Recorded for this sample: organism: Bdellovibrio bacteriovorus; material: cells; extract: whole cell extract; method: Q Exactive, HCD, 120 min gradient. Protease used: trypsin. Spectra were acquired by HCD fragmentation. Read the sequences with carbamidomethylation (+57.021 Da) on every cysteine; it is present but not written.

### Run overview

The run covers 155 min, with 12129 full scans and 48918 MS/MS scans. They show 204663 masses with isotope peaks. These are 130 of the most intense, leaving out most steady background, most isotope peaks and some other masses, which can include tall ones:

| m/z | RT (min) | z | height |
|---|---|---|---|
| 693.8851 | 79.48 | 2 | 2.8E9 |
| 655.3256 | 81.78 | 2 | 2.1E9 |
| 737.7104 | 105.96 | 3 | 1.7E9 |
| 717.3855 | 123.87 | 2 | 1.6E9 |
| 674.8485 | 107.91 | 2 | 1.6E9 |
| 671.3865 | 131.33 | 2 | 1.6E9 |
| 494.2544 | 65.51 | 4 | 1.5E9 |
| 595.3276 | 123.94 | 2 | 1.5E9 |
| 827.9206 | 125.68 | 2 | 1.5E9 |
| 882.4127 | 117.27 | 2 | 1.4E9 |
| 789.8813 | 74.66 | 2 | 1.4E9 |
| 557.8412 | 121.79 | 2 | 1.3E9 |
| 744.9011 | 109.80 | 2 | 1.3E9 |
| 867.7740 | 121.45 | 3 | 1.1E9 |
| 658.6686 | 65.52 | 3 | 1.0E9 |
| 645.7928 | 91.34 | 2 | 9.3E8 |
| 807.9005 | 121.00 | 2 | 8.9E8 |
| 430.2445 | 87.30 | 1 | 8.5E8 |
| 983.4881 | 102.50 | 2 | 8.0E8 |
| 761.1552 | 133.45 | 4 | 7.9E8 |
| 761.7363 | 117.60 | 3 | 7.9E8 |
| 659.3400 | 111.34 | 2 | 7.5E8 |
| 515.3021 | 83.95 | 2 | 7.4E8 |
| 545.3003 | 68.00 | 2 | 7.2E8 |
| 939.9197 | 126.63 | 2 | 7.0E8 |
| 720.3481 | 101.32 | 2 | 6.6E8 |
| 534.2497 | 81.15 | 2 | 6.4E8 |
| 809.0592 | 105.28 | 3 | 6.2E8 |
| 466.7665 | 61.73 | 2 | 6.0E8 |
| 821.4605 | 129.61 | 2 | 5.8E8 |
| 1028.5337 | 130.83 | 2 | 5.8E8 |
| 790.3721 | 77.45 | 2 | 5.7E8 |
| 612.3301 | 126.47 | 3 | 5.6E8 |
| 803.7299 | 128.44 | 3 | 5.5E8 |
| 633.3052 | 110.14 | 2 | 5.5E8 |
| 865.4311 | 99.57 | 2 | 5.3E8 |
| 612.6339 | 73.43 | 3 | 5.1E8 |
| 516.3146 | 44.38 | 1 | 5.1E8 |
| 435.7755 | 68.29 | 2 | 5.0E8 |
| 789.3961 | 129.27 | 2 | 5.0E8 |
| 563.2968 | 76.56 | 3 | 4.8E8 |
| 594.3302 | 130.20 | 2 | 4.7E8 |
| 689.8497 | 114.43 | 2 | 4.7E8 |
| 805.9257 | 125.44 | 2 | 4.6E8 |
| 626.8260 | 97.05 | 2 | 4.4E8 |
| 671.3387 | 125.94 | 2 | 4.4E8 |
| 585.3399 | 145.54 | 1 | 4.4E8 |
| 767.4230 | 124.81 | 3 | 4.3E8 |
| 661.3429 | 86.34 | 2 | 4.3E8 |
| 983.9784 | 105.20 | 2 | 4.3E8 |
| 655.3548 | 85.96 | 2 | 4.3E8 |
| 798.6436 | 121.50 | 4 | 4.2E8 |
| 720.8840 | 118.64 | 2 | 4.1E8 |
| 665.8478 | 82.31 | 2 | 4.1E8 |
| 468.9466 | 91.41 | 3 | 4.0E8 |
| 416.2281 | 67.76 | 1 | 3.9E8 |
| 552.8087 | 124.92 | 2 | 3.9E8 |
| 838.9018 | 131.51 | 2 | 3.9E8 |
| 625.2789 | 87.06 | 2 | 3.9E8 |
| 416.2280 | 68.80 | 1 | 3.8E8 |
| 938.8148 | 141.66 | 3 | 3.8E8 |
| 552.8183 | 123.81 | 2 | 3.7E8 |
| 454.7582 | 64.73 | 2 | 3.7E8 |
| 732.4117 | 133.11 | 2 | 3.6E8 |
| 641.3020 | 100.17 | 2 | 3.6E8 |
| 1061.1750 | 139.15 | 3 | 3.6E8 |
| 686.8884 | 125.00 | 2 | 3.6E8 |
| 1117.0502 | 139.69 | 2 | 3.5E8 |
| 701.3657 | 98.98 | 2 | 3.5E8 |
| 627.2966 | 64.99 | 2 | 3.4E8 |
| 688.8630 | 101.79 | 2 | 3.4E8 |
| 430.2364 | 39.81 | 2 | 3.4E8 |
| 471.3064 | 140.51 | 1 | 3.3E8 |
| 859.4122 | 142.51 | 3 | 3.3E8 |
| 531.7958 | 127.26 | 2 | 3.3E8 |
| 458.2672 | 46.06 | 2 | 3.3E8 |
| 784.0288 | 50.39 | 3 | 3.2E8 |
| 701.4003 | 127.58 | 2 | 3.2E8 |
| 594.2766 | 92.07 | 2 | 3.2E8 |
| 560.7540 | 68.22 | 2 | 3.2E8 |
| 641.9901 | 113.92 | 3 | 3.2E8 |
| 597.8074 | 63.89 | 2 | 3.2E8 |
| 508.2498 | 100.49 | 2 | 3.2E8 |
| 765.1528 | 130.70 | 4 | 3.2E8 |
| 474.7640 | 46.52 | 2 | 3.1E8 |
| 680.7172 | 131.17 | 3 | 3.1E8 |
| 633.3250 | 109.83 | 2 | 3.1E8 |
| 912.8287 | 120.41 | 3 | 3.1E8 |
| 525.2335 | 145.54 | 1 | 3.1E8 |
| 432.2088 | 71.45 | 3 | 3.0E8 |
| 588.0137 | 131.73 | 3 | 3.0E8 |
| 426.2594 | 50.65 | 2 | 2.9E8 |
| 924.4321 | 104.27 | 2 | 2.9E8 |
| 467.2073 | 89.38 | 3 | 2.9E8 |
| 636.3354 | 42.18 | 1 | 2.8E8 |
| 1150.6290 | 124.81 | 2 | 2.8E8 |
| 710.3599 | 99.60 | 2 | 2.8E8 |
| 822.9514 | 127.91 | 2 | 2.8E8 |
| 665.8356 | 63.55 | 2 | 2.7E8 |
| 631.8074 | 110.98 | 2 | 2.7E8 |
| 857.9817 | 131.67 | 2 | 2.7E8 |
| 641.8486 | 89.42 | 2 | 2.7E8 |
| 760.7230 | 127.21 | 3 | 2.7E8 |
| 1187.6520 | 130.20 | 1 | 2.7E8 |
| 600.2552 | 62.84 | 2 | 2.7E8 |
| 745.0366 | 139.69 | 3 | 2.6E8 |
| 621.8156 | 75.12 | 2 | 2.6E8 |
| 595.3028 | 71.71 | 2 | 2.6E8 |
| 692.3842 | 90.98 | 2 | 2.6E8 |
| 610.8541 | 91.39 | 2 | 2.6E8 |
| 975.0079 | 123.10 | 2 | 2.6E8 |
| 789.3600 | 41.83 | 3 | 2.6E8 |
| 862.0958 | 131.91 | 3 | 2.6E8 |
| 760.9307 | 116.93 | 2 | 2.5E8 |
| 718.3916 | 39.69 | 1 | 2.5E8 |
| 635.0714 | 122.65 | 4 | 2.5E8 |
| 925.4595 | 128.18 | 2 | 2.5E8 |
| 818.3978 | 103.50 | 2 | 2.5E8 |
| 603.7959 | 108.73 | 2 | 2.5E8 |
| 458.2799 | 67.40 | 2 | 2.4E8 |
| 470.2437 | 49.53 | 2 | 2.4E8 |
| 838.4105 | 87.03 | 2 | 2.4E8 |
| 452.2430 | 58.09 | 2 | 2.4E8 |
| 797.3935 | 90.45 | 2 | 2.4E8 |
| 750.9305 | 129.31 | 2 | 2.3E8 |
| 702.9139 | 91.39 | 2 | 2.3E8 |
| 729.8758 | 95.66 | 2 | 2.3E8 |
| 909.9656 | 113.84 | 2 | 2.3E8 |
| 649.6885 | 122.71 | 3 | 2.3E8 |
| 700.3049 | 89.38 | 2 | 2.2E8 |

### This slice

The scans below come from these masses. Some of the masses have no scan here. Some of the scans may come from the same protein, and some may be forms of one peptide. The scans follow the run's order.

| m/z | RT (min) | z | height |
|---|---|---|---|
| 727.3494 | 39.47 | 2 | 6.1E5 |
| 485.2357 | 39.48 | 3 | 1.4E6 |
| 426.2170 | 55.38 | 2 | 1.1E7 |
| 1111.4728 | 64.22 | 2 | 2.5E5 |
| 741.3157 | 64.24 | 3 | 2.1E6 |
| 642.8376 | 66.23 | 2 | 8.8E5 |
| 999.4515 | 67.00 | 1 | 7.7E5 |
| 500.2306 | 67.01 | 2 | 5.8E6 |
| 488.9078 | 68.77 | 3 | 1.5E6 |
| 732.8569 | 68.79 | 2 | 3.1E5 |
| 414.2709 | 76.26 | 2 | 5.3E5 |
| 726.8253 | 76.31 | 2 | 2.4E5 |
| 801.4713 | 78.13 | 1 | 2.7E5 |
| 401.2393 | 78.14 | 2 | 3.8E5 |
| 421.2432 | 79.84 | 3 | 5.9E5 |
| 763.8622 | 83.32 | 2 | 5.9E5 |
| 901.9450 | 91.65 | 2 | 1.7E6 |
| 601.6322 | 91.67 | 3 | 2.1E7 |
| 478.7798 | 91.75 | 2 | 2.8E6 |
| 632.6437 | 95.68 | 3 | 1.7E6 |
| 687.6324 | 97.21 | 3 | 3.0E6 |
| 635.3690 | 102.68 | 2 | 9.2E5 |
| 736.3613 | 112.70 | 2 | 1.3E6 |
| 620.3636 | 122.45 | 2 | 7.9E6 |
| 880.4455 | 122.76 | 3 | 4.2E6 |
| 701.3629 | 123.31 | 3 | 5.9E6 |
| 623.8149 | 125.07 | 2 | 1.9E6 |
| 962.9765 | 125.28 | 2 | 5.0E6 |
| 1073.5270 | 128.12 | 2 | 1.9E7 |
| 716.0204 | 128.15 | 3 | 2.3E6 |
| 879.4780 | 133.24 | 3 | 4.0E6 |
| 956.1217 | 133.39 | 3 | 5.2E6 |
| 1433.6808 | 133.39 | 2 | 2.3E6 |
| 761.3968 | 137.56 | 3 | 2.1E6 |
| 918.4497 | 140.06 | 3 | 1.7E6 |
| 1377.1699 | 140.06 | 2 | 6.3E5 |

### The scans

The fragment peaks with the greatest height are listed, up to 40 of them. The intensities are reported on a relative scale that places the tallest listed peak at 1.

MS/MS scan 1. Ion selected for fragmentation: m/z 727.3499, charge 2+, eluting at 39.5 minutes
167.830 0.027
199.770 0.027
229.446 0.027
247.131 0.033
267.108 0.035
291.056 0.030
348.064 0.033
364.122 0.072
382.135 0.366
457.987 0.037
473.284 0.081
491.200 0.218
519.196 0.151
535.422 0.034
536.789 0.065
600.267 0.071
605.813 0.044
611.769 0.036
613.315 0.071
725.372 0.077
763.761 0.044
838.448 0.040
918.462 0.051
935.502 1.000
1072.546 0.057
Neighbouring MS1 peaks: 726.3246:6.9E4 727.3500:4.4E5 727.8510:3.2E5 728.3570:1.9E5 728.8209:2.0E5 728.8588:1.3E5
Peak identities: 473.284: y4 | 725.372: y6 +HD | 838.448: y7 +L | 935.502: y8 +P | 1072.546: y9 +H | 536.789: y9++ | 382.135: b3 +DEH | 519.196: b4 +H | 918.462: y8-NH3 | 364.122: b3-H2O | 491.200: a4 | 267.108: internal EH
Ranking:
1) DEHHPLHDLNAR (0.90)

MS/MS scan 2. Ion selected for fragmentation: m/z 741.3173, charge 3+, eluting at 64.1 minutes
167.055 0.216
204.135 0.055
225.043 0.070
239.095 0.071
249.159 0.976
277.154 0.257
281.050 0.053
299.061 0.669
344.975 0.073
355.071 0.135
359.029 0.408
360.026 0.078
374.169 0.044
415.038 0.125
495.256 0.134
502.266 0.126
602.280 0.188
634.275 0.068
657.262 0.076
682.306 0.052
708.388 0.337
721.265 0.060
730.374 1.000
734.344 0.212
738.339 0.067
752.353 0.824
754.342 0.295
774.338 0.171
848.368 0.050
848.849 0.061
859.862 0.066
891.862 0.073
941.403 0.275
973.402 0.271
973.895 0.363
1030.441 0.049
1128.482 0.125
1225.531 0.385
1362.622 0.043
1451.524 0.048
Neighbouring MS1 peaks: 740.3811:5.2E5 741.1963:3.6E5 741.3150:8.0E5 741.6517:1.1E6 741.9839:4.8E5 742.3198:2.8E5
Peak identities: 495.256: y4 | 738.339: y6 +QD | 1128.482: y10 | 1225.531: y11 +P | 891.862: y16++ | 973.402: y17++ +Y | 277.154: b2 +YL | 859.862: y16-CH4SO++ | 941.403: y17-CH4SO++ | 249.159: a2 | 973.895: y17++ 13C
Ranking:
1) YLYSM[+15.9949]GEHPSTSDQDNSFK (0.90)

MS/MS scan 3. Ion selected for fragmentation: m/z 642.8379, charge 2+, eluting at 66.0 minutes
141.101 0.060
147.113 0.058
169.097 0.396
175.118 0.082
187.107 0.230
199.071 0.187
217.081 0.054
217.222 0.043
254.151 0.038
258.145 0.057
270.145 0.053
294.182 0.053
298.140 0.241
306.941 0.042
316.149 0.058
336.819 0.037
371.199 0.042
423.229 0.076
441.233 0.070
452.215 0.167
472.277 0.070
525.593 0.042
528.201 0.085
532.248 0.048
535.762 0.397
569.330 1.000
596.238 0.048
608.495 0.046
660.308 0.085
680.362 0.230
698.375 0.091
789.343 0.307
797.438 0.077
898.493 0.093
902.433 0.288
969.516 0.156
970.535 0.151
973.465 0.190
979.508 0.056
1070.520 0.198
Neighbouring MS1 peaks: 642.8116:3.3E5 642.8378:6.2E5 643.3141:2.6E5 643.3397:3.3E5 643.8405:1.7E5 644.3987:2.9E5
Peak identities: 147.113: y1 +K | 472.277: y4 +PVE | 569.330: y5 +P | 698.375: y6 +E | 797.438: y7 +V | 898.493: y8 +T | 969.516: y9 +A | 217.081: b2 +ES | 316.149: b3 +V | 258.145: y2-H2O | 680.362: y6-H2O | 441.233: y8-NH3++ | 199.071: b2-H2O | 298.140: b3-H2O | 169.097: internal SV-H2O | 187.107: internal SV | 294.182: internal PPV
Ranking:
1) ESVATVEPPVEK (0.99)
Looks chimeric with: DVPAIEQNAGDR (2+, m/z 642.81): 175.118: y1 | 532.248: y5 | 660.308: y6 | 789.343: y7 | 902.433: y8 | 973.465: y9 | 1070.520: y10

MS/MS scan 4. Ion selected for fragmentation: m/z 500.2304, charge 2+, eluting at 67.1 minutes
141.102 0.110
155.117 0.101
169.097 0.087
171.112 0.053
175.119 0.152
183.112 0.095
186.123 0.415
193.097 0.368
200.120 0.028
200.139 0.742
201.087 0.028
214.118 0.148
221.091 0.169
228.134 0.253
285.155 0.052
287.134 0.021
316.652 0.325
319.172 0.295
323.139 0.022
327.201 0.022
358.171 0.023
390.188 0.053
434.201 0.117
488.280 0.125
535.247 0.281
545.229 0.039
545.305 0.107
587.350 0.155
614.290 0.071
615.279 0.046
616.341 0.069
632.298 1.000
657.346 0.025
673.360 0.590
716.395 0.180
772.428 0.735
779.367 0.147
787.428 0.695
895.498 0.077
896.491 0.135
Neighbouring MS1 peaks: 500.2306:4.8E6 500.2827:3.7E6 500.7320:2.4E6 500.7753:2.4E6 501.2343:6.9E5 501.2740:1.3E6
Peak identities: 175.119: y1 +R | 319.172: y3 +GS | 434.201: y4 +D | 535.247: y5 +T | 632.298: y6 +P | 316.652: y6++ | 779.367: y7 +F | 390.188: y7++ | 221.091: b2 +GY | 614.290: y6-H2O | 193.097: a2
Ranking:
1) GYFPTDGSR (0.99)
Looks chimeric with: NIVGAGLAER (2+, m/z 500.28): 228.134: b2 | 327.201: b3 | 488.280: y4 | 545.305: y5 | 616.341: y6 | 673.360: y7 | 772.428: y8

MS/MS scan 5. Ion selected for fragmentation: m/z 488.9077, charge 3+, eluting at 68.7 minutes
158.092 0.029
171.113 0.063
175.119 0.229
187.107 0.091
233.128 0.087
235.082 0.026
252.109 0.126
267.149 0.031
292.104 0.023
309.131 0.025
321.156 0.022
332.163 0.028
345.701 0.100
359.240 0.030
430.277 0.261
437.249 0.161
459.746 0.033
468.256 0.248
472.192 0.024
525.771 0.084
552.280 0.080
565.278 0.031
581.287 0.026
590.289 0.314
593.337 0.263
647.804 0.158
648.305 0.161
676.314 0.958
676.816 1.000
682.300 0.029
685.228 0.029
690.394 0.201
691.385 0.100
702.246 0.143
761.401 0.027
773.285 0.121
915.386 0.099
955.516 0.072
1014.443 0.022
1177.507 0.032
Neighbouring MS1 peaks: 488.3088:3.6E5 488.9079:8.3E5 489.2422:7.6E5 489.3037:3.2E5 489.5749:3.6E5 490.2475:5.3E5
Peak identities: 175.119: y1 +R | 437.249: y3 +VY | 552.280: y4 +D | 468.256: y7++ +NLR | 525.771: y8++ +D | 590.289: y9++ +E | 647.804: y10++ +D | 676.314: y11++ +G | 171.113: b2 +IG | 158.092: y1-NH3 | 321.156: y2-NH3 | 459.746: y7-NH3++ | 581.287: y9-H2O++ | 648.305: y10++ 13C | 676.816: y11++ 13C
Ranking:
1) IGDEDNLRDVYR (0.99)
Looks chimeric with: NHGYDDAPYAALR (3+, m/z 488.23): 252.109: b2 | 309.131: b3 | 359.240: y3 | 430.277: y4 | 472.192: b4 | 593.337: y5 | 690.394: y6 | 702.246: b6 | 773.285: b7

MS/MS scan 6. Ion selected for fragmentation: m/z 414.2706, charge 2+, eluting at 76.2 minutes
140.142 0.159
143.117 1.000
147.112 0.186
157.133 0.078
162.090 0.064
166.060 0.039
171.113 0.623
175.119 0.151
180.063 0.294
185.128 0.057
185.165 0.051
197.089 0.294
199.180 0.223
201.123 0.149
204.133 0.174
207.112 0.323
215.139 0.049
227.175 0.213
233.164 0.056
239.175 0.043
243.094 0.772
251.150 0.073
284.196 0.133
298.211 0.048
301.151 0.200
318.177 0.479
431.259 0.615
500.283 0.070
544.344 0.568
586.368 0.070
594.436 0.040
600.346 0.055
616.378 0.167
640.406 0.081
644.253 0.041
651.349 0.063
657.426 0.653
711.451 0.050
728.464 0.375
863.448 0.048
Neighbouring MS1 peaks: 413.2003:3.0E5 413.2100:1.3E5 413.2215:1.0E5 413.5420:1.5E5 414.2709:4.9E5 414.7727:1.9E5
Peak identities: 147.112: y1 +K | 204.133: y2 +G | 318.177: y3 +N | 431.259: y4 +L | 544.344: y5 +L | 657.426: y6 +L | 728.464: y7 +A | 171.113: b2 +VA | 284.196: b3 +L | 301.151: y3-NH3 | 640.406: y6-NH3 | 143.117: a2 | 157.133: internal AL-CO | 185.128: internal AL | 199.180: internal LL-CO | 227.175: internal LL | 298.211: internal ALL
Ranking:
1) VALLLNGK (0.99)

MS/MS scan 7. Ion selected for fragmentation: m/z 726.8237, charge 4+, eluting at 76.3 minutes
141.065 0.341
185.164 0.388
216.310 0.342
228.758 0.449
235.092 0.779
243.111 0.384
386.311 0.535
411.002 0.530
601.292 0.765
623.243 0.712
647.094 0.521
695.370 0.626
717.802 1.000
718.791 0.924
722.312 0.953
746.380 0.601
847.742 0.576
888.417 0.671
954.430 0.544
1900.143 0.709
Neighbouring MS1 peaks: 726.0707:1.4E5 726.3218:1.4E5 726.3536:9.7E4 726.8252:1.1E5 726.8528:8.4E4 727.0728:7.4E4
Peak identities: none made
Ranking: unknown

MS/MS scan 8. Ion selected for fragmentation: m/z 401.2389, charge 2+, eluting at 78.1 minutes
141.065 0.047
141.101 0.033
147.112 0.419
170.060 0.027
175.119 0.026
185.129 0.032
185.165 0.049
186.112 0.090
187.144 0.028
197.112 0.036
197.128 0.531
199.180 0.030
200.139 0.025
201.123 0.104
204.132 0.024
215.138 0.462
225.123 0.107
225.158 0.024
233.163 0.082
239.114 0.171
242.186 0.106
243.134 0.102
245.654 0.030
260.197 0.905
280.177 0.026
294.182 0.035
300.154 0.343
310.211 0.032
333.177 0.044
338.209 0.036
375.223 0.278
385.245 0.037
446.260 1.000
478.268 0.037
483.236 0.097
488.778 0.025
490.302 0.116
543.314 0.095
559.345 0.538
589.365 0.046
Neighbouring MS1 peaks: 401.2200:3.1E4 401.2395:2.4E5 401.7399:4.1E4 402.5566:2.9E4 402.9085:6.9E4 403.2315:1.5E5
Peak identities: 147.112: y1 +K | 260.197: y2 +L | 375.223: y3 +D | 446.260: y4 +A | 559.345: y5 +I | 280.177: y5++ | 243.134: b2 +EL | 242.186: y2-H2O | 225.123: b2-H2O | 338.209: b3-H2O | 215.138: a2 | 185.129: internal IA | 300.154: internal IAD
Ranking:
1) ELIADLK (0.98)

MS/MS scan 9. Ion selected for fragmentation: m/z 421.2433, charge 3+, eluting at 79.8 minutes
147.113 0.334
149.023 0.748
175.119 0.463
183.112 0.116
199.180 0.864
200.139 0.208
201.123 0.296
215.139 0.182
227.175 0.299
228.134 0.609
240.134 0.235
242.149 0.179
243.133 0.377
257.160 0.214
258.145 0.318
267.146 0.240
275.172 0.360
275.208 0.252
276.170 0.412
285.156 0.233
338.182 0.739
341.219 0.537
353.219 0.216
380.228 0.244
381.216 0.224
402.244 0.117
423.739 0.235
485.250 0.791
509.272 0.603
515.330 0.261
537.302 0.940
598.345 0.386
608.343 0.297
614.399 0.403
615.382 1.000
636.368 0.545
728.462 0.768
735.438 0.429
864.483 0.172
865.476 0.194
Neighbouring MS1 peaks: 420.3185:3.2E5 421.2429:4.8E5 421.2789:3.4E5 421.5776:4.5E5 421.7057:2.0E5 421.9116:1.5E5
Peak identities: 147.113: y1 +K | 275.208: y2 +K | 537.302: y4 +DF | 636.368: y5 +V | 735.438: y6 +V | 864.483: y7 +E | 285.156: b3 +QGV | 423.739: y7-H2O++ | 267.146: b3-H2O | 380.228: b4-H2O | 381.216: b4-NH3 | 509.272: b5-H2O | 608.343: b6-H2O | 257.160: a3
Ranking:
1) QGVIEVVDFKK (0.99)

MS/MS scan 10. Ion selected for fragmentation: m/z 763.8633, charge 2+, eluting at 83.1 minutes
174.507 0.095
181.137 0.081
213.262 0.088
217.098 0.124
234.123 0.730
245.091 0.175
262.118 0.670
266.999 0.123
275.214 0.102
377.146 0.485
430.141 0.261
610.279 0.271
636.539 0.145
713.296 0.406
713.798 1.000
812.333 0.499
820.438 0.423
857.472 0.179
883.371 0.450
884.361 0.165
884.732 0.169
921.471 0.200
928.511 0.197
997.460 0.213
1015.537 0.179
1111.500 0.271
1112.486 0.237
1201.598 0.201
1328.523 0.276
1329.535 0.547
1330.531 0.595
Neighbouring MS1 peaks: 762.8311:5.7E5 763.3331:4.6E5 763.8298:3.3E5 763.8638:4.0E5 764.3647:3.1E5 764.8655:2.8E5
Peak identities: 820.438: y7 | 921.471: y8 +T | 262.118: b2 +NF | 377.146: b3 +D | 857.472: y8-CH4SO | 928.511: y9-CH4SO | 1015.537: y10-CH4SO | 1201.598: y12-CH4SO | 245.091: b2-NH3 | 234.123: a2
Ranking:
1) NFDASATGLQM[+15.9949]VEK (0.90)

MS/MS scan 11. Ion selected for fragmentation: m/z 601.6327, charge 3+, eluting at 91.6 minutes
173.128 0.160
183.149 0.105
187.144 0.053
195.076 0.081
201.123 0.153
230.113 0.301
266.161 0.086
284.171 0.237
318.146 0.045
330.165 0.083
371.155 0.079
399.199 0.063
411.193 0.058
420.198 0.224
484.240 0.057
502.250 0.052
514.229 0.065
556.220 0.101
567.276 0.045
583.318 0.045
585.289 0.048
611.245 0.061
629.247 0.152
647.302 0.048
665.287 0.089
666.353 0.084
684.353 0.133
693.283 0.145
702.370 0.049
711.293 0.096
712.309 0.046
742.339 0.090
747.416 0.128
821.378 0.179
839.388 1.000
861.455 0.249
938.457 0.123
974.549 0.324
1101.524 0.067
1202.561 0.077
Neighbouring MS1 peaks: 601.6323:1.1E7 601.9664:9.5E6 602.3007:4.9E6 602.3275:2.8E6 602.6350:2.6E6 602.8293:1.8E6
Peak identities: 284.171: y2 +HK | 399.199: y3 +D | 514.229: y4 +D | 629.247: y5 +D | 742.339: y6 +I | 839.388: y7 +P | 420.198: y7++ | 938.457: y8 +V | 1101.524: y9 +Y | 1202.561: y10 +T | 201.123: b2 +VT | 702.370: b7 | 266.161: y2-H2O | 611.245: y5-H2O | 821.378: y7-H2O | 411.193: y7-H2O++ | 583.318: b6-H2O | 684.353: b7-H2O | 173.128: a2 | 330.165: internal TLD | 556.220: internal PIDDD | 693.283: internal PIDDDH
Ranking:
1) VTLDTATYVPIDDDHK (0.99)

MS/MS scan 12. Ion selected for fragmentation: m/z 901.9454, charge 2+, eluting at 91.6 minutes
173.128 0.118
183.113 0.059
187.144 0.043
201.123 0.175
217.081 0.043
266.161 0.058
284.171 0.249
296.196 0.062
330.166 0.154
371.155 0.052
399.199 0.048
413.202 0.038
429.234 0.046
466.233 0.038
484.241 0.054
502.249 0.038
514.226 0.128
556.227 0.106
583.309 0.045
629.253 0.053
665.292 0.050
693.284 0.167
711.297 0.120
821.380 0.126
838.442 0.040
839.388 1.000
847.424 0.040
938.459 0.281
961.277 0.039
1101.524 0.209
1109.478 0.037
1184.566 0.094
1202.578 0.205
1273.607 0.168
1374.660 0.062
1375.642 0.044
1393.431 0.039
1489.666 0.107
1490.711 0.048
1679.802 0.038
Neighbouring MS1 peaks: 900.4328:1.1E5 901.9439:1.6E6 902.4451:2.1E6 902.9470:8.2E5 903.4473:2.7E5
The same neutral mass as scan 11, in a different charge state and at about the same time. The peaks in common include that scan's y2, y3, y4, y5, y7, y8, y9 and y10.
Peak identities: 284.171: y2 +HK | 399.199: y3 +D | 514.226: y4 +D | 629.253: y5 +D | 839.388: y7 +PI | 938.459: y8 +V | 1101.524: y9 +Y | 1202.578: y10 +T | 1273.607: y11 +A | 1374.660: y12 +T | 1489.666: y13 +D | 201.123: b2 +VT | 429.234: b4 +LD | 266.161: y2-H2O | 821.380: y7-H2O | 1184.566: y10-H2O | 183.113: b2-H2O | 296.196: b3-H2O | 583.309: b6-H2O | 847.424: b8-H2O | 173.128: a2 | 217.081: internal DT | 330.166: internal TLD | 556.227: internal PIDDD | 693.284: internal PIDDDH
Ranking:
1) VTLDTATYVPIDDDHK (0.99)

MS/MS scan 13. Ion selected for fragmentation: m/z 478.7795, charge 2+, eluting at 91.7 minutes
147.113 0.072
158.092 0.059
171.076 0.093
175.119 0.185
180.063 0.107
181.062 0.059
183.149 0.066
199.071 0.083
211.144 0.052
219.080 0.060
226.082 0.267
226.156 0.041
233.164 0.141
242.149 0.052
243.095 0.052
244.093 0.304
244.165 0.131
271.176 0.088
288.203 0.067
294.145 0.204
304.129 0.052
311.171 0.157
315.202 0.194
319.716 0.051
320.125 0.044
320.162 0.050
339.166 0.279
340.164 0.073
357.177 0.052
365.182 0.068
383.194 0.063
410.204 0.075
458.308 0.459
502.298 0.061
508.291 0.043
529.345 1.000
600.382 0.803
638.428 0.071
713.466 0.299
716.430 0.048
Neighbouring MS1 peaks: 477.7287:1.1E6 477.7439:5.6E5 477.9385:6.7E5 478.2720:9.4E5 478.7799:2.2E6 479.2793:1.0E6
Peak identities: 175.119: y1 +R | 288.203: y2 +L | 458.308: y4 +GL | 529.345: y5 +A | 600.382: y6 +A | 713.466: y7 +L | 244.093: b2 +EN | 357.177: b3 +L | 158.092: y1-NH3 | 271.176: y2-NH3 | 226.082: b2-H2O | 339.166: b3-H2O | 410.204: b4-H2O | 242.149: internal AGL
Ranking:
1) ENLAAGLLR (0.99)

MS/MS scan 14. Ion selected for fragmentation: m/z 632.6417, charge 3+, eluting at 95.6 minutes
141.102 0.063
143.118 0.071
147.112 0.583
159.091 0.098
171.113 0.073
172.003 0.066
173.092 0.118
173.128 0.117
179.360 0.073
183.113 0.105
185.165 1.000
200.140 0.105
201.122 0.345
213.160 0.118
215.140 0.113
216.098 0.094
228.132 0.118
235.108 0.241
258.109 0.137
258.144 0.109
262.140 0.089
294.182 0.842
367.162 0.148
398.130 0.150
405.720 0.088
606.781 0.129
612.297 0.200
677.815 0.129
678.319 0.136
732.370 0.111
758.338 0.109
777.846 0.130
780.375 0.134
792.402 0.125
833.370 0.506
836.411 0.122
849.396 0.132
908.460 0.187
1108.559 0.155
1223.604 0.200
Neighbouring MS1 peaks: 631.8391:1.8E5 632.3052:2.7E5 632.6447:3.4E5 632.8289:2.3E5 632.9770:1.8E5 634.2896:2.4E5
Peak identities: 147.112: y1 +K | 294.182: y2 +F | 780.375: y6 | 908.460: y7 +K | 1108.559: y9 +AE | 612.297: y10++ +D | 677.815: y11++ +M | 777.846: y13++ +EA | 213.160: b2 +VI | 833.370: y14-NH3++ | 678.319: b12-H2O++ | 185.165: a2 | 258.109: internal QE | 258.144: internal EK
Ranking:
1) VIQEAMDAEKEELDFK with an M+1 precursor (0.99)

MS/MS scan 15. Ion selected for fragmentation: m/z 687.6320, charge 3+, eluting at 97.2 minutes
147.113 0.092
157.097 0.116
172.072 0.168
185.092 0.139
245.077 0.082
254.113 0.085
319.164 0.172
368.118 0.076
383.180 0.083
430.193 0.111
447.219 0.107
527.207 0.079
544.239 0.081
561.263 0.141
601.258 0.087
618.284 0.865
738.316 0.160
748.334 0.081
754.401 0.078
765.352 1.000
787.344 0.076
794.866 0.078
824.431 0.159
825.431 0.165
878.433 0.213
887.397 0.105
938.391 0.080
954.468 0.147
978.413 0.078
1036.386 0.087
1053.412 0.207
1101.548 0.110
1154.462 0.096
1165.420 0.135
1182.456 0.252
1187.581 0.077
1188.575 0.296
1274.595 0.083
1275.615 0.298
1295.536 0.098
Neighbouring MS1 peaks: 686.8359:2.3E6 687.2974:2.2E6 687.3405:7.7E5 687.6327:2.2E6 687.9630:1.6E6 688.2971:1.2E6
Peak identities: none made
Ranking: no reliable match

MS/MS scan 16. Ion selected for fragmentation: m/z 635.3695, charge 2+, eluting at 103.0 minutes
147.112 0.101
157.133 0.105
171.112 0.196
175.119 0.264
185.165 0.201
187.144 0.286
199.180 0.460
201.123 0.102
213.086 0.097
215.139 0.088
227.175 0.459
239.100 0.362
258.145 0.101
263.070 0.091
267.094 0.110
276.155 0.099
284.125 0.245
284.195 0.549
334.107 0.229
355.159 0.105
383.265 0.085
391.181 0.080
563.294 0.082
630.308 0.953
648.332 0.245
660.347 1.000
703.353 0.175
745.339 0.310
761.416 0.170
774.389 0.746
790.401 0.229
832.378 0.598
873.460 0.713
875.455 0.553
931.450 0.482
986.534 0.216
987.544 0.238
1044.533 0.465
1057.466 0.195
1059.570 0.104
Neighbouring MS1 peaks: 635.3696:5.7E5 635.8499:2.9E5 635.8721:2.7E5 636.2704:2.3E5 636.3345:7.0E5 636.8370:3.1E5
Peak identities: 175.119: y1 +R | 563.294: y5 | 660.347: y6 +P | 774.389: y7 +N | 873.460: y8 +V | 986.534: y9 +I | 171.112: b2 +GL | 284.195: b3 +I | 987.544: y9 13C
Ranking:
1) GLIIVNPPYGAR (0.99)
Looks chimeric with: DPALNLSGTLDR (2+, m/z 636.33): 213.086: b2 | 284.125: b3 | 648.332: y6 | 761.416: y7 | 875.455: y8

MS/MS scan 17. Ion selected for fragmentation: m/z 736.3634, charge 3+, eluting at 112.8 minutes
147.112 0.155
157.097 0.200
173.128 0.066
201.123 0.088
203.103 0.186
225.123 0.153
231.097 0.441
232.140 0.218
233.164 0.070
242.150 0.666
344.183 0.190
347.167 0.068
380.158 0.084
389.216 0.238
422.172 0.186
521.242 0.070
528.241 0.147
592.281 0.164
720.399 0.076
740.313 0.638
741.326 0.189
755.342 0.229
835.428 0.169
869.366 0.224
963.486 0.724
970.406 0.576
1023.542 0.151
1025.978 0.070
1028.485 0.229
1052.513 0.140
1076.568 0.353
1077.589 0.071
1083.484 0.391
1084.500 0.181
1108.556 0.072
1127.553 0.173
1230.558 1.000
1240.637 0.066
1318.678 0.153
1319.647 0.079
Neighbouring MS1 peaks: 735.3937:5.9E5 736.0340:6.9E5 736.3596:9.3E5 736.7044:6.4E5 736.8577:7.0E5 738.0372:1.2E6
Peak identities: 147.112: y1 +K | 422.172: y3 +CD | 521.242: y4 +V | 592.281: y5 +A | 755.342: y6 +Y | 1052.513: y9 +PTV | 157.097: b2 +GV | 1023.542: b10
Ranking:
1) GVTSILVTHDMPTVYAVCDK with an M+1 precursor (0.90)

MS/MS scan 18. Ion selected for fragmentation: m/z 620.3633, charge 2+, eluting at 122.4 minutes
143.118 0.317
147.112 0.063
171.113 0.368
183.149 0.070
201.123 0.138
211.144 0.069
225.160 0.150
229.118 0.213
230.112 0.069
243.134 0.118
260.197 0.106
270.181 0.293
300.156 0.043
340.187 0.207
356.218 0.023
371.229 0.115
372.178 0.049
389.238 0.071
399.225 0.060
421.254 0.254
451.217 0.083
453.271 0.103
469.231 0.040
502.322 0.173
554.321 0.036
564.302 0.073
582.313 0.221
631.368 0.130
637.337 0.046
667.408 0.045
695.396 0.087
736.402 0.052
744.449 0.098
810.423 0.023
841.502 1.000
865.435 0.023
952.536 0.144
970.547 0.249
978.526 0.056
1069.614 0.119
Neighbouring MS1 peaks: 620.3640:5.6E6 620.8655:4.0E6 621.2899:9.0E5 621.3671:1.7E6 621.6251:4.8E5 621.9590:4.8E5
Peak identities: 147.112: y1 +K | 260.197: y2 +L | 389.238: y3 +E | 502.322: y4 +L | 631.368: y5 +E | 744.449: y6 +L | 841.502: y7 +P | 421.254: y7++ | 970.547: y8 +E | 1069.614: y9 +V | 171.113: b2 +GL | 270.181: b3 +V | 399.225: b4 +E | 371.229: y3-H2O | 952.536: y8-H2O | 143.118: a2 | 183.149: internal PL-CO | 201.123: internal VE-CO | 211.144: internal PL | 229.118: internal VE | 243.134: internal LE | 340.187: internal EPL | 356.218: internal LEL | 372.178: internal ELE | 453.271: internal PLEL | 469.231: internal EPLE | 582.313: internal PLELE | 695.396: internal PLELEL
Ranking:
1) GLVEPLELELK (0.99)

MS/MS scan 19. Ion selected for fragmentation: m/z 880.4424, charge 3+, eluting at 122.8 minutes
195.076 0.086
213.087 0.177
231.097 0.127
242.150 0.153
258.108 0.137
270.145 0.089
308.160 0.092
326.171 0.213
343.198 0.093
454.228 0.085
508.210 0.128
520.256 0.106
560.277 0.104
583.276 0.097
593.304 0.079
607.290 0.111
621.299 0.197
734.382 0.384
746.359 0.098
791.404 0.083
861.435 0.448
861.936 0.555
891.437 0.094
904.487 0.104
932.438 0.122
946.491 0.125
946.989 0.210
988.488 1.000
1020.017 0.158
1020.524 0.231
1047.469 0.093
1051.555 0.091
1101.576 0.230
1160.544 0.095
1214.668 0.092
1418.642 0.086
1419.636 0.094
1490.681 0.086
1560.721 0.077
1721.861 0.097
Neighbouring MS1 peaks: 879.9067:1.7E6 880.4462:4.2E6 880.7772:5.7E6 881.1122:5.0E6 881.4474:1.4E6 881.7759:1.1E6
Peak identities: 520.256: y5 | 607.290: y6 +S | 891.437: y9 +GNL | 988.488: y10 +P | 1101.576: y11 +L | 1214.668: y12 +L | 1721.861: y17 | 861.435: y17++ | 946.491: y19++ +GL | 1020.017: y20++ +F | 231.097: b2 +ET | 213.087: b2-H2O | 326.171: b3-H2O | 454.228: b4-H2O | 583.276: b5-H2O | 242.150: internal LQ | 258.108: internal QE | 343.198: internal TLQ | 621.299: internal PGSEHL | 861.936: y17++ 13C | 946.989: y19++ 13C | 1020.524: y20++ 13C
Ranking:
1) ETLQEFGLPGSEHLLPGNLSGGMQK (0.90)

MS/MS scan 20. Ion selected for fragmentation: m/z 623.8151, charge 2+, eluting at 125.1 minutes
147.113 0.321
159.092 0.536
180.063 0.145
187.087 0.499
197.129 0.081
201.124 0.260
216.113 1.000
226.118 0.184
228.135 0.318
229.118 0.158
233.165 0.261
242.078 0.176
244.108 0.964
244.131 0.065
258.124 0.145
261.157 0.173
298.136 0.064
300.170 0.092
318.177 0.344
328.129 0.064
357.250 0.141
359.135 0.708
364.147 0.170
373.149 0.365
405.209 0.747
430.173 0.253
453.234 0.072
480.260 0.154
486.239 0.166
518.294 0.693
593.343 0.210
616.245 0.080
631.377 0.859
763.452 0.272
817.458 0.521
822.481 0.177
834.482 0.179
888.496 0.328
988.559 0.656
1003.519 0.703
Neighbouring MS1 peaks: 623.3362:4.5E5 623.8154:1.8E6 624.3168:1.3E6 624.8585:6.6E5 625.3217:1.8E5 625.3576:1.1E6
Peak identities: 147.113: y1 +K | 261.157: y2 +N | 318.177: y3 +G | 405.209: y4 +S | 518.294: y5 +L | 631.377: y6 +I | 817.458: y7 +W | 888.496: y8 +A | 1003.519: y9 +D | 244.108: b2 +GW | 359.135: b3 +D | 430.173: b4 +A | 244.131: y2-NH3 | 216.113: a2 | 201.124: internal LS | 258.124: internal AW | 300.170: internal WI | 373.149: internal WDA | 159.092: immonium W
Ranking:
1) GWDAWILSGNK (0.99)

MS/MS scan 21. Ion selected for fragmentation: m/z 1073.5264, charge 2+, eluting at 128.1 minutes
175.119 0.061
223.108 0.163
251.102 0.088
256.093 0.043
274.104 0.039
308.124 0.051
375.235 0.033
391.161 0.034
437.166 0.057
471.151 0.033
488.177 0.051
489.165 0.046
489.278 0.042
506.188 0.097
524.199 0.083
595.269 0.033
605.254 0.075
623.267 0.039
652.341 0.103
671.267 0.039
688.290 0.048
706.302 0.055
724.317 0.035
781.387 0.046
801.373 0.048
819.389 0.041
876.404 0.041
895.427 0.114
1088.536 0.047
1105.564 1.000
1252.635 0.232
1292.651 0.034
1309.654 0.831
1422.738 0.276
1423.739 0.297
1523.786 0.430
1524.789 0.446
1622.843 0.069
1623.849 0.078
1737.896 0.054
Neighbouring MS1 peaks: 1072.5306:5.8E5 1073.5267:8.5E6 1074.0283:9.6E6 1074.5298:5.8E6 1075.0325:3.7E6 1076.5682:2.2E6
Peak identities: 175.119: y1 +R | 375.235: y3 +SL | 489.278: y4 +N | 652.341: y5 +Y | 781.387: y6 +E | 895.427: y7 +N | 1105.564: y9 +PI | 1252.635: y10 +F | 1309.654: y11 +G | 1422.738: y12 +L | 1523.786: y13 +T | 1622.843: y14 +V | 1737.896: y15 +D | 251.102: b2 +SY | 308.124: b3 +G | 524.199: b5 +TD | 623.267: b6 +V | 724.317: b7 +T | 1088.536: y9-NH3 | 391.161: b4-H2O | 506.188: b5-H2O | 605.254: b6-H2O | 706.302: b7-H2O | 819.389: b8-H2O | 876.404: b9-H2O | 223.108: a2 | 595.269: a6 | 256.093: internal GTD-H2O | 274.104: internal GTD | 437.166: internal YGTD | 1423.739: y12 13C | 1524.789: y13 13C | 1623.849: y14 13C
Ranking:
1) SYGTDVTLGFPINEYNSLR (0.99)

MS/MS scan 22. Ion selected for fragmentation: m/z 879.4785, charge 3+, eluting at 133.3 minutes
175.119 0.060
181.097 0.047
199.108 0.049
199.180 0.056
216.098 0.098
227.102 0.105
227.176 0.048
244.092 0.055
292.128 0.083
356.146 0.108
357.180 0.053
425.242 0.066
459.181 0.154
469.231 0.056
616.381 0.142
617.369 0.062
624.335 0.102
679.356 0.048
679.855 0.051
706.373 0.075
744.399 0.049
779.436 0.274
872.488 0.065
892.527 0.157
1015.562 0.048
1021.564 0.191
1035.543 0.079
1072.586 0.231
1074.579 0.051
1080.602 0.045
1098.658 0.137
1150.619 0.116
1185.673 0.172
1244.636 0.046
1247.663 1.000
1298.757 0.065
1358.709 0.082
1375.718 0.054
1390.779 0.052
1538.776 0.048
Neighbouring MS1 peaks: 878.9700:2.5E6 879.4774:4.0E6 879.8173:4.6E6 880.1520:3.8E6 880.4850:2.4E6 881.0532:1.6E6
Peak identities: 175.119: y1 +R | 616.381: y5 | 779.436: y6 +Y | 892.527: y7 +L | 1021.564: y8 +E | 1150.619: y9 +E | 1247.663: y10 +P | 624.335: y10++ | 1375.718: y11 +Q | 1538.776: y12 +Y | 227.176: b2 +IL | 1098.658: b10 | 1358.709: y11-NH3 | 679.356: y11-H2O++ | 679.855: y11-NH3++ | 199.180: a2 | 199.108: internal PE-CO | 216.098: internal SQ | 227.102: internal PE | 292.128: internal YQ | 356.146: internal PEE | 425.242: internal PVLD | 469.231: internal PEEL
Ranking:
1) ILKPVLDFTAYQPEELYSQILR (0.90)

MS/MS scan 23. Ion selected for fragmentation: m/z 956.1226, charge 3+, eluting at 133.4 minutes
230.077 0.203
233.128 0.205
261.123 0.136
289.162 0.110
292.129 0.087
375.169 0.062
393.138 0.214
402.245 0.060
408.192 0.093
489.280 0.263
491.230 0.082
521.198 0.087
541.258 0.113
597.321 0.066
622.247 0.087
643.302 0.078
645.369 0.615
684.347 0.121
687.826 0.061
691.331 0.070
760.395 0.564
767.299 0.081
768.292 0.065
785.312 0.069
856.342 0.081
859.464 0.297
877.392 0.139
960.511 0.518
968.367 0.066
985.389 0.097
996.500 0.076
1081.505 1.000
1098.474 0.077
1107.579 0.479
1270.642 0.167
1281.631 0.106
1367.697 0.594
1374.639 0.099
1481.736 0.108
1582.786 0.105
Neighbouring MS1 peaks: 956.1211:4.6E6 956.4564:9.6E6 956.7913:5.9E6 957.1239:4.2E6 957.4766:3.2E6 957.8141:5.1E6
Peak identities: 289.162: y3 +GGR | 402.245: y4 +L | 489.280: y5 +S | 645.369: y7 +GV | 760.395: y8 +D | 859.464: y9 +V | 960.511: y10 +T | 1107.579: y11 +F | 1270.642: y12 +Y | 1367.697: y13 +P | 684.347: y13++ | 1481.736: y14 +N | 1582.786: y15 +T | 230.077: b2 +ND | 393.138: b3 +Y | 521.198: b4 +Q | 622.247: b5 +T | 785.312: b6 +Y | 856.342: b7 +A | 985.389: b8 +E | 1098.474: b9 +L | 767.299: b6-H2O | 968.367: b8-NH3 | 233.128: internal PY-CO | 261.123: internal PY | 292.129: internal YQ | 375.169: internal NPY | 408.192: internal PYF
Ranking:
1) NDYQTYAELSVTNPYFTVDGVSLGGR (0.99)

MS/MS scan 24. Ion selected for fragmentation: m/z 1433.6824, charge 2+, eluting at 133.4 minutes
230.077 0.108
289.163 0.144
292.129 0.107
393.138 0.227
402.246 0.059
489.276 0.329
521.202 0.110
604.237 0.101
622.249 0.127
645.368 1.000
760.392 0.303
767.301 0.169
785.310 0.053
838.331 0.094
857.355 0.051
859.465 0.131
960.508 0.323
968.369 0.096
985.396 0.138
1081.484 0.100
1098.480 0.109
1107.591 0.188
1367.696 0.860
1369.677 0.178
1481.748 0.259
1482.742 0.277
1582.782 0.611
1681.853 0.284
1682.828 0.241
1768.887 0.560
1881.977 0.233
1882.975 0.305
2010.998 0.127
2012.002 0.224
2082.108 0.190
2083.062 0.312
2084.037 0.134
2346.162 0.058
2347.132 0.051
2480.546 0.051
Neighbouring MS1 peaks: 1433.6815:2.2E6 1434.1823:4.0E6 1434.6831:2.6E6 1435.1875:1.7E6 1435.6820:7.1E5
Same neutral mass as scan 23, at another charge and at about the same time. Shared peaks include that scan's y7, y8, y9, y10, y11, y13, y14 and y15.
Peak identities: 289.163: y3 +GGR | 402.246: y4 +L | 489.276: y5 +S | 645.368: y7 +GV | 760.392: y8 +D | 859.465: y9 +V | 960.508: y10 +T | 1107.591: y11 +F | 1367.696: y13 +PY | 1481.748: y14 +N | 1582.782: y15 +T | 1681.853: y16 +V | 1768.887: y17 +S | 1881.977: y18 +L | 2010.998: y19 +E | 2346.162: y22 +TYA | 230.077: b2 +ND | 393.138: b3 +Y | 521.202: b4 +Q | 622.249: b5 +T | 785.310: b6 +Y | 985.396: b8 +AE | 1098.480: b9 +L | 604.237: b5-H2O | 767.301: b6-H2O | 838.331: b7-H2O | 968.369: b8-NH3 | 292.129: internal YQ | 1482.742: y14 13C | 1882.975: y18 13C | 2012.002: y19 13C
Ranking:
1) NDYQTYAELSVTNPYFTVDGVSLGGR (0.99)

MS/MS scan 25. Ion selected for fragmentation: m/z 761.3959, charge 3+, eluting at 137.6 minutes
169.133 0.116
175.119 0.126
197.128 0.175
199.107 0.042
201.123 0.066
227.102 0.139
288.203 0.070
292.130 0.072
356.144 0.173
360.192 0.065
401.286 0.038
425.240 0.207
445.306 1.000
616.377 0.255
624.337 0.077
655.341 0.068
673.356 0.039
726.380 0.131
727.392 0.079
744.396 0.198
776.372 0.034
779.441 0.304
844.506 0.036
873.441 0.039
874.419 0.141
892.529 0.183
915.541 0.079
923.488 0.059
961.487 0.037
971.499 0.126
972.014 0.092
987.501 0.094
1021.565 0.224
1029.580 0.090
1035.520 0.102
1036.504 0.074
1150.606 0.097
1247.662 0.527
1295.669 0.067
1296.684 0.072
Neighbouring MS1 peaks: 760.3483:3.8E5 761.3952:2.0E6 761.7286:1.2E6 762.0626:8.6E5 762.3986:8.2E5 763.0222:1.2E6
Against scan 22, this peptide measures about 354.25 Da lighter. Shared peaks include scan 22's y1, y5, y6, y7, y8, y9, y10 and y10++. Moved by the same mass: that scan's b10 to 744.396 (b7 here).
Peak identities: 175.119: y1 +R | 288.203: y2 +L | 401.286: y3 +I | 616.377: y5 +SQ | 779.441: y6 +Y | 892.529: y7 +L | 1021.565: y8 +E | 1150.606: y9 +E | 1247.662: y10 +P | 624.337: y10++ | 197.128: b2 +PV | 425.240: b4 +LD | 673.356: b6 +FT | 744.396: b7 +A | 1035.520: b9 +YQ | 655.341: b6-H2O | 726.380: b7-H2O | 169.133: a2 | 199.107: internal PE-CO | 227.102: internal PE | 292.130: internal YQ | 356.144: internal PEE
Ranking:
1) PVLDFTAYQPEELYSQILR (0.99)

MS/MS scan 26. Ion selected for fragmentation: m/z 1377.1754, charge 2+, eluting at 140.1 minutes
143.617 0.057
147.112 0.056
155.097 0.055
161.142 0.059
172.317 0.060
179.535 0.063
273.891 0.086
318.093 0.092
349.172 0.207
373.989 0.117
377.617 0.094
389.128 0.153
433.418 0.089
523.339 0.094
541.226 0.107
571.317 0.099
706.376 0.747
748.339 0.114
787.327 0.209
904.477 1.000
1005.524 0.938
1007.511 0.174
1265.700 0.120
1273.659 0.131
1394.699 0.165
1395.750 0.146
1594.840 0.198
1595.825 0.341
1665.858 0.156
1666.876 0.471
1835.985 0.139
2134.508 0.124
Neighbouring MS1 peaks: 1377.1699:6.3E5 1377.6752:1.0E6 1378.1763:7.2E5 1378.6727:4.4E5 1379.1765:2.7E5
Peak identities: 147.112: y1 +K | 349.172: y3 +SD | 706.376: y6 +PFI | 904.477: y8 +PT | 1005.524: y9 +T | 1265.700: y11 +FI | 1394.699: y12 +E | 1594.840: y14 +SL | 1665.858: y15 +A | 1835.985: y17 +AV | 318.093: b3 +SDD | 389.128: b4 +A | 787.327: b9
Ranking:
1) SDDAVGGNAMAVASLEFITPTPFISDK (0.99)

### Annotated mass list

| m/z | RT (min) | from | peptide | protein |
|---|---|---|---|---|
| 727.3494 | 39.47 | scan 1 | DEHHPLHDLNAR | nuoM |
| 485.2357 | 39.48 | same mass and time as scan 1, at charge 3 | DEHHPLHDLNAR | nuoM |
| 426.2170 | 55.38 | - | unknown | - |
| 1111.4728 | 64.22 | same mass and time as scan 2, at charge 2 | YLYSM[+15.9949]GEHPSTSDQDNSFK | bamA |
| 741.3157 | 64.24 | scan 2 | YLYSM[+15.9949]GEHPSTSDQDNSFK | bamA |
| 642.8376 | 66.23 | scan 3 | ESVATVEPPVEK | Putative N6-adenine-specific DNA methylase (Q6MPB2) |
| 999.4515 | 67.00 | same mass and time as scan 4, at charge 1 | GYFPTDGSR | bamA |
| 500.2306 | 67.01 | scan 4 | GYFPTDGSR | bamA |
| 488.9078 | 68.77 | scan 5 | IGDEDNLRDVYR | Putative N6-adenine-specific DNA methylase (Q6MPB2) |
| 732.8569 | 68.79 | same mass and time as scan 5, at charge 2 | IGDEDNLRDVYR | Putative N6-adenine-specific DNA methylase (Q6MPB2) |
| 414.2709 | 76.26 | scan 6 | VALLLNGK | ABC-type organic solvent resistance transport system ATP-binding protein (Q6MHX2) |
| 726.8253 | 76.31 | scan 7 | unknown | - |
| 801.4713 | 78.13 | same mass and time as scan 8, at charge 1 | ELIADLK | Putative N6-adenine-specific DNA methylase (Q6MPB2) |
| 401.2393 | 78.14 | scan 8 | ELIADLK | Putative N6-adenine-specific DNA methylase (Q6MPB2) |
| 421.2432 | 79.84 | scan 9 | QGVIEVVDFKK | ABC-type organic solvent resistance transport system ATP-binding protein (Q6MHX2) |
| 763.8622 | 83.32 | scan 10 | NFDASATGLQM[+15.9949]VEK | nuoM |
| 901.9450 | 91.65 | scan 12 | VTLDTATYVPIDDDHK | bamA |
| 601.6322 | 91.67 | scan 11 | VTLDTATYVPIDDDHK | bamA |
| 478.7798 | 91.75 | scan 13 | ENLAAGLLR | Putative N6-adenine-specific DNA methylase (Q6MPB2) |
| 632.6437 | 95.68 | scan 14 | VIQEAMDAEKEELDFK with an M+1 precursor | Putative N6-adenine-specific DNA methylase (Q6MPB2) |
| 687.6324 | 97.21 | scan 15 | unknown | - |
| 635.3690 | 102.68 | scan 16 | GLIIVNPPYGAR | Putative N6-adenine-specific DNA methylase (Q6MPB2) |
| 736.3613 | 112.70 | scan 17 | GVTSILVTHDMPTVYAVCDK with an M+1 precursor | ABC-type organic solvent resistance transport system ATP-binding protein (Q6MHX2) |
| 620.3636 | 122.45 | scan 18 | GLVEPLELELK | Putative N6-adenine-specific DNA methylase (Q6MPB2) |
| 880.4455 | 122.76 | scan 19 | ETLQEFGLPGSEHLLPGNLSGGMQK | ABC-type organic solvent resistance transport system ATP-binding protein (Q6MHX2) |
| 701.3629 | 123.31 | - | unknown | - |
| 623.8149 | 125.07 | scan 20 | GWDAWILSGNK | Putative N6-adenine-specific DNA methylase (Q6MPB2) |
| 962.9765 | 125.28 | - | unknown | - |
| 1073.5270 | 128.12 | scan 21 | SYGTDVTLGFPINEYNSLR | bamA |
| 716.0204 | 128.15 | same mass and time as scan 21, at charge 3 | SYGTDVTLGFPINEYNSLR | bamA |
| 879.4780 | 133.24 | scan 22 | ILKPVLDFTAYQPEELYSQILR | Putative N6-adenine-specific DNA methylase (Q6MPB2) |
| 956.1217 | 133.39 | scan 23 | NDYQTYAELSVTNPYFTVDGVSLGGR | bamA |
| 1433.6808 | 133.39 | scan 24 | NDYQTYAELSVTNPYFTVDGVSLGGR | bamA |
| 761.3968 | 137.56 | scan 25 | PVLDFTAYQPEELYSQILR | Putative N6-adenine-specific DNA methylase (Q6MPB2) |
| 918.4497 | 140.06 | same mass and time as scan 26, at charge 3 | SDDAVGGNAMAVASLEFITPTPFISDK | bamA |
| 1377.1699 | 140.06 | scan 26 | SDDAVGGNAMAVASLEFITPTPFISDK | bamA |

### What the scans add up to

- Scans 1 and 10: 2 peptides of NADH dehydrogenase I chain M (nuoM, Q6MGN7). These scans cover residues 47-60 and 447-458 of its 517 residues.
- Scans 2, 4, 11, 12, 21, 23, 24 and 26: 6 peptides of Outer membrane protein assembly factor BamA (bamA, P0A942, Escherichia coli). These scans cover residues 463-488, 508-526, 548-566, 584-592, 611-626 and 702-728 of its 810 residues.
- Scans 3, 5, 8, 13, 14, 16, 18, 20, 22 and 25: 10 peptides of Putative N6-adenine-specific DNA methylase (Bd0946, Q6MPB2). These scans cover residues 11-21, 57-78, 175-183, 239-254, 286-321 and 333-350 of its 374 residues.
- Scans 6, 9, 17 and 19: 4 peptides of ABC-type organic solvent resistance transport system ATP-binding protein (Bd3412, Q6MHX2). These scans cover residues 6-16, 127-151 and 194-221 of its 248 residues.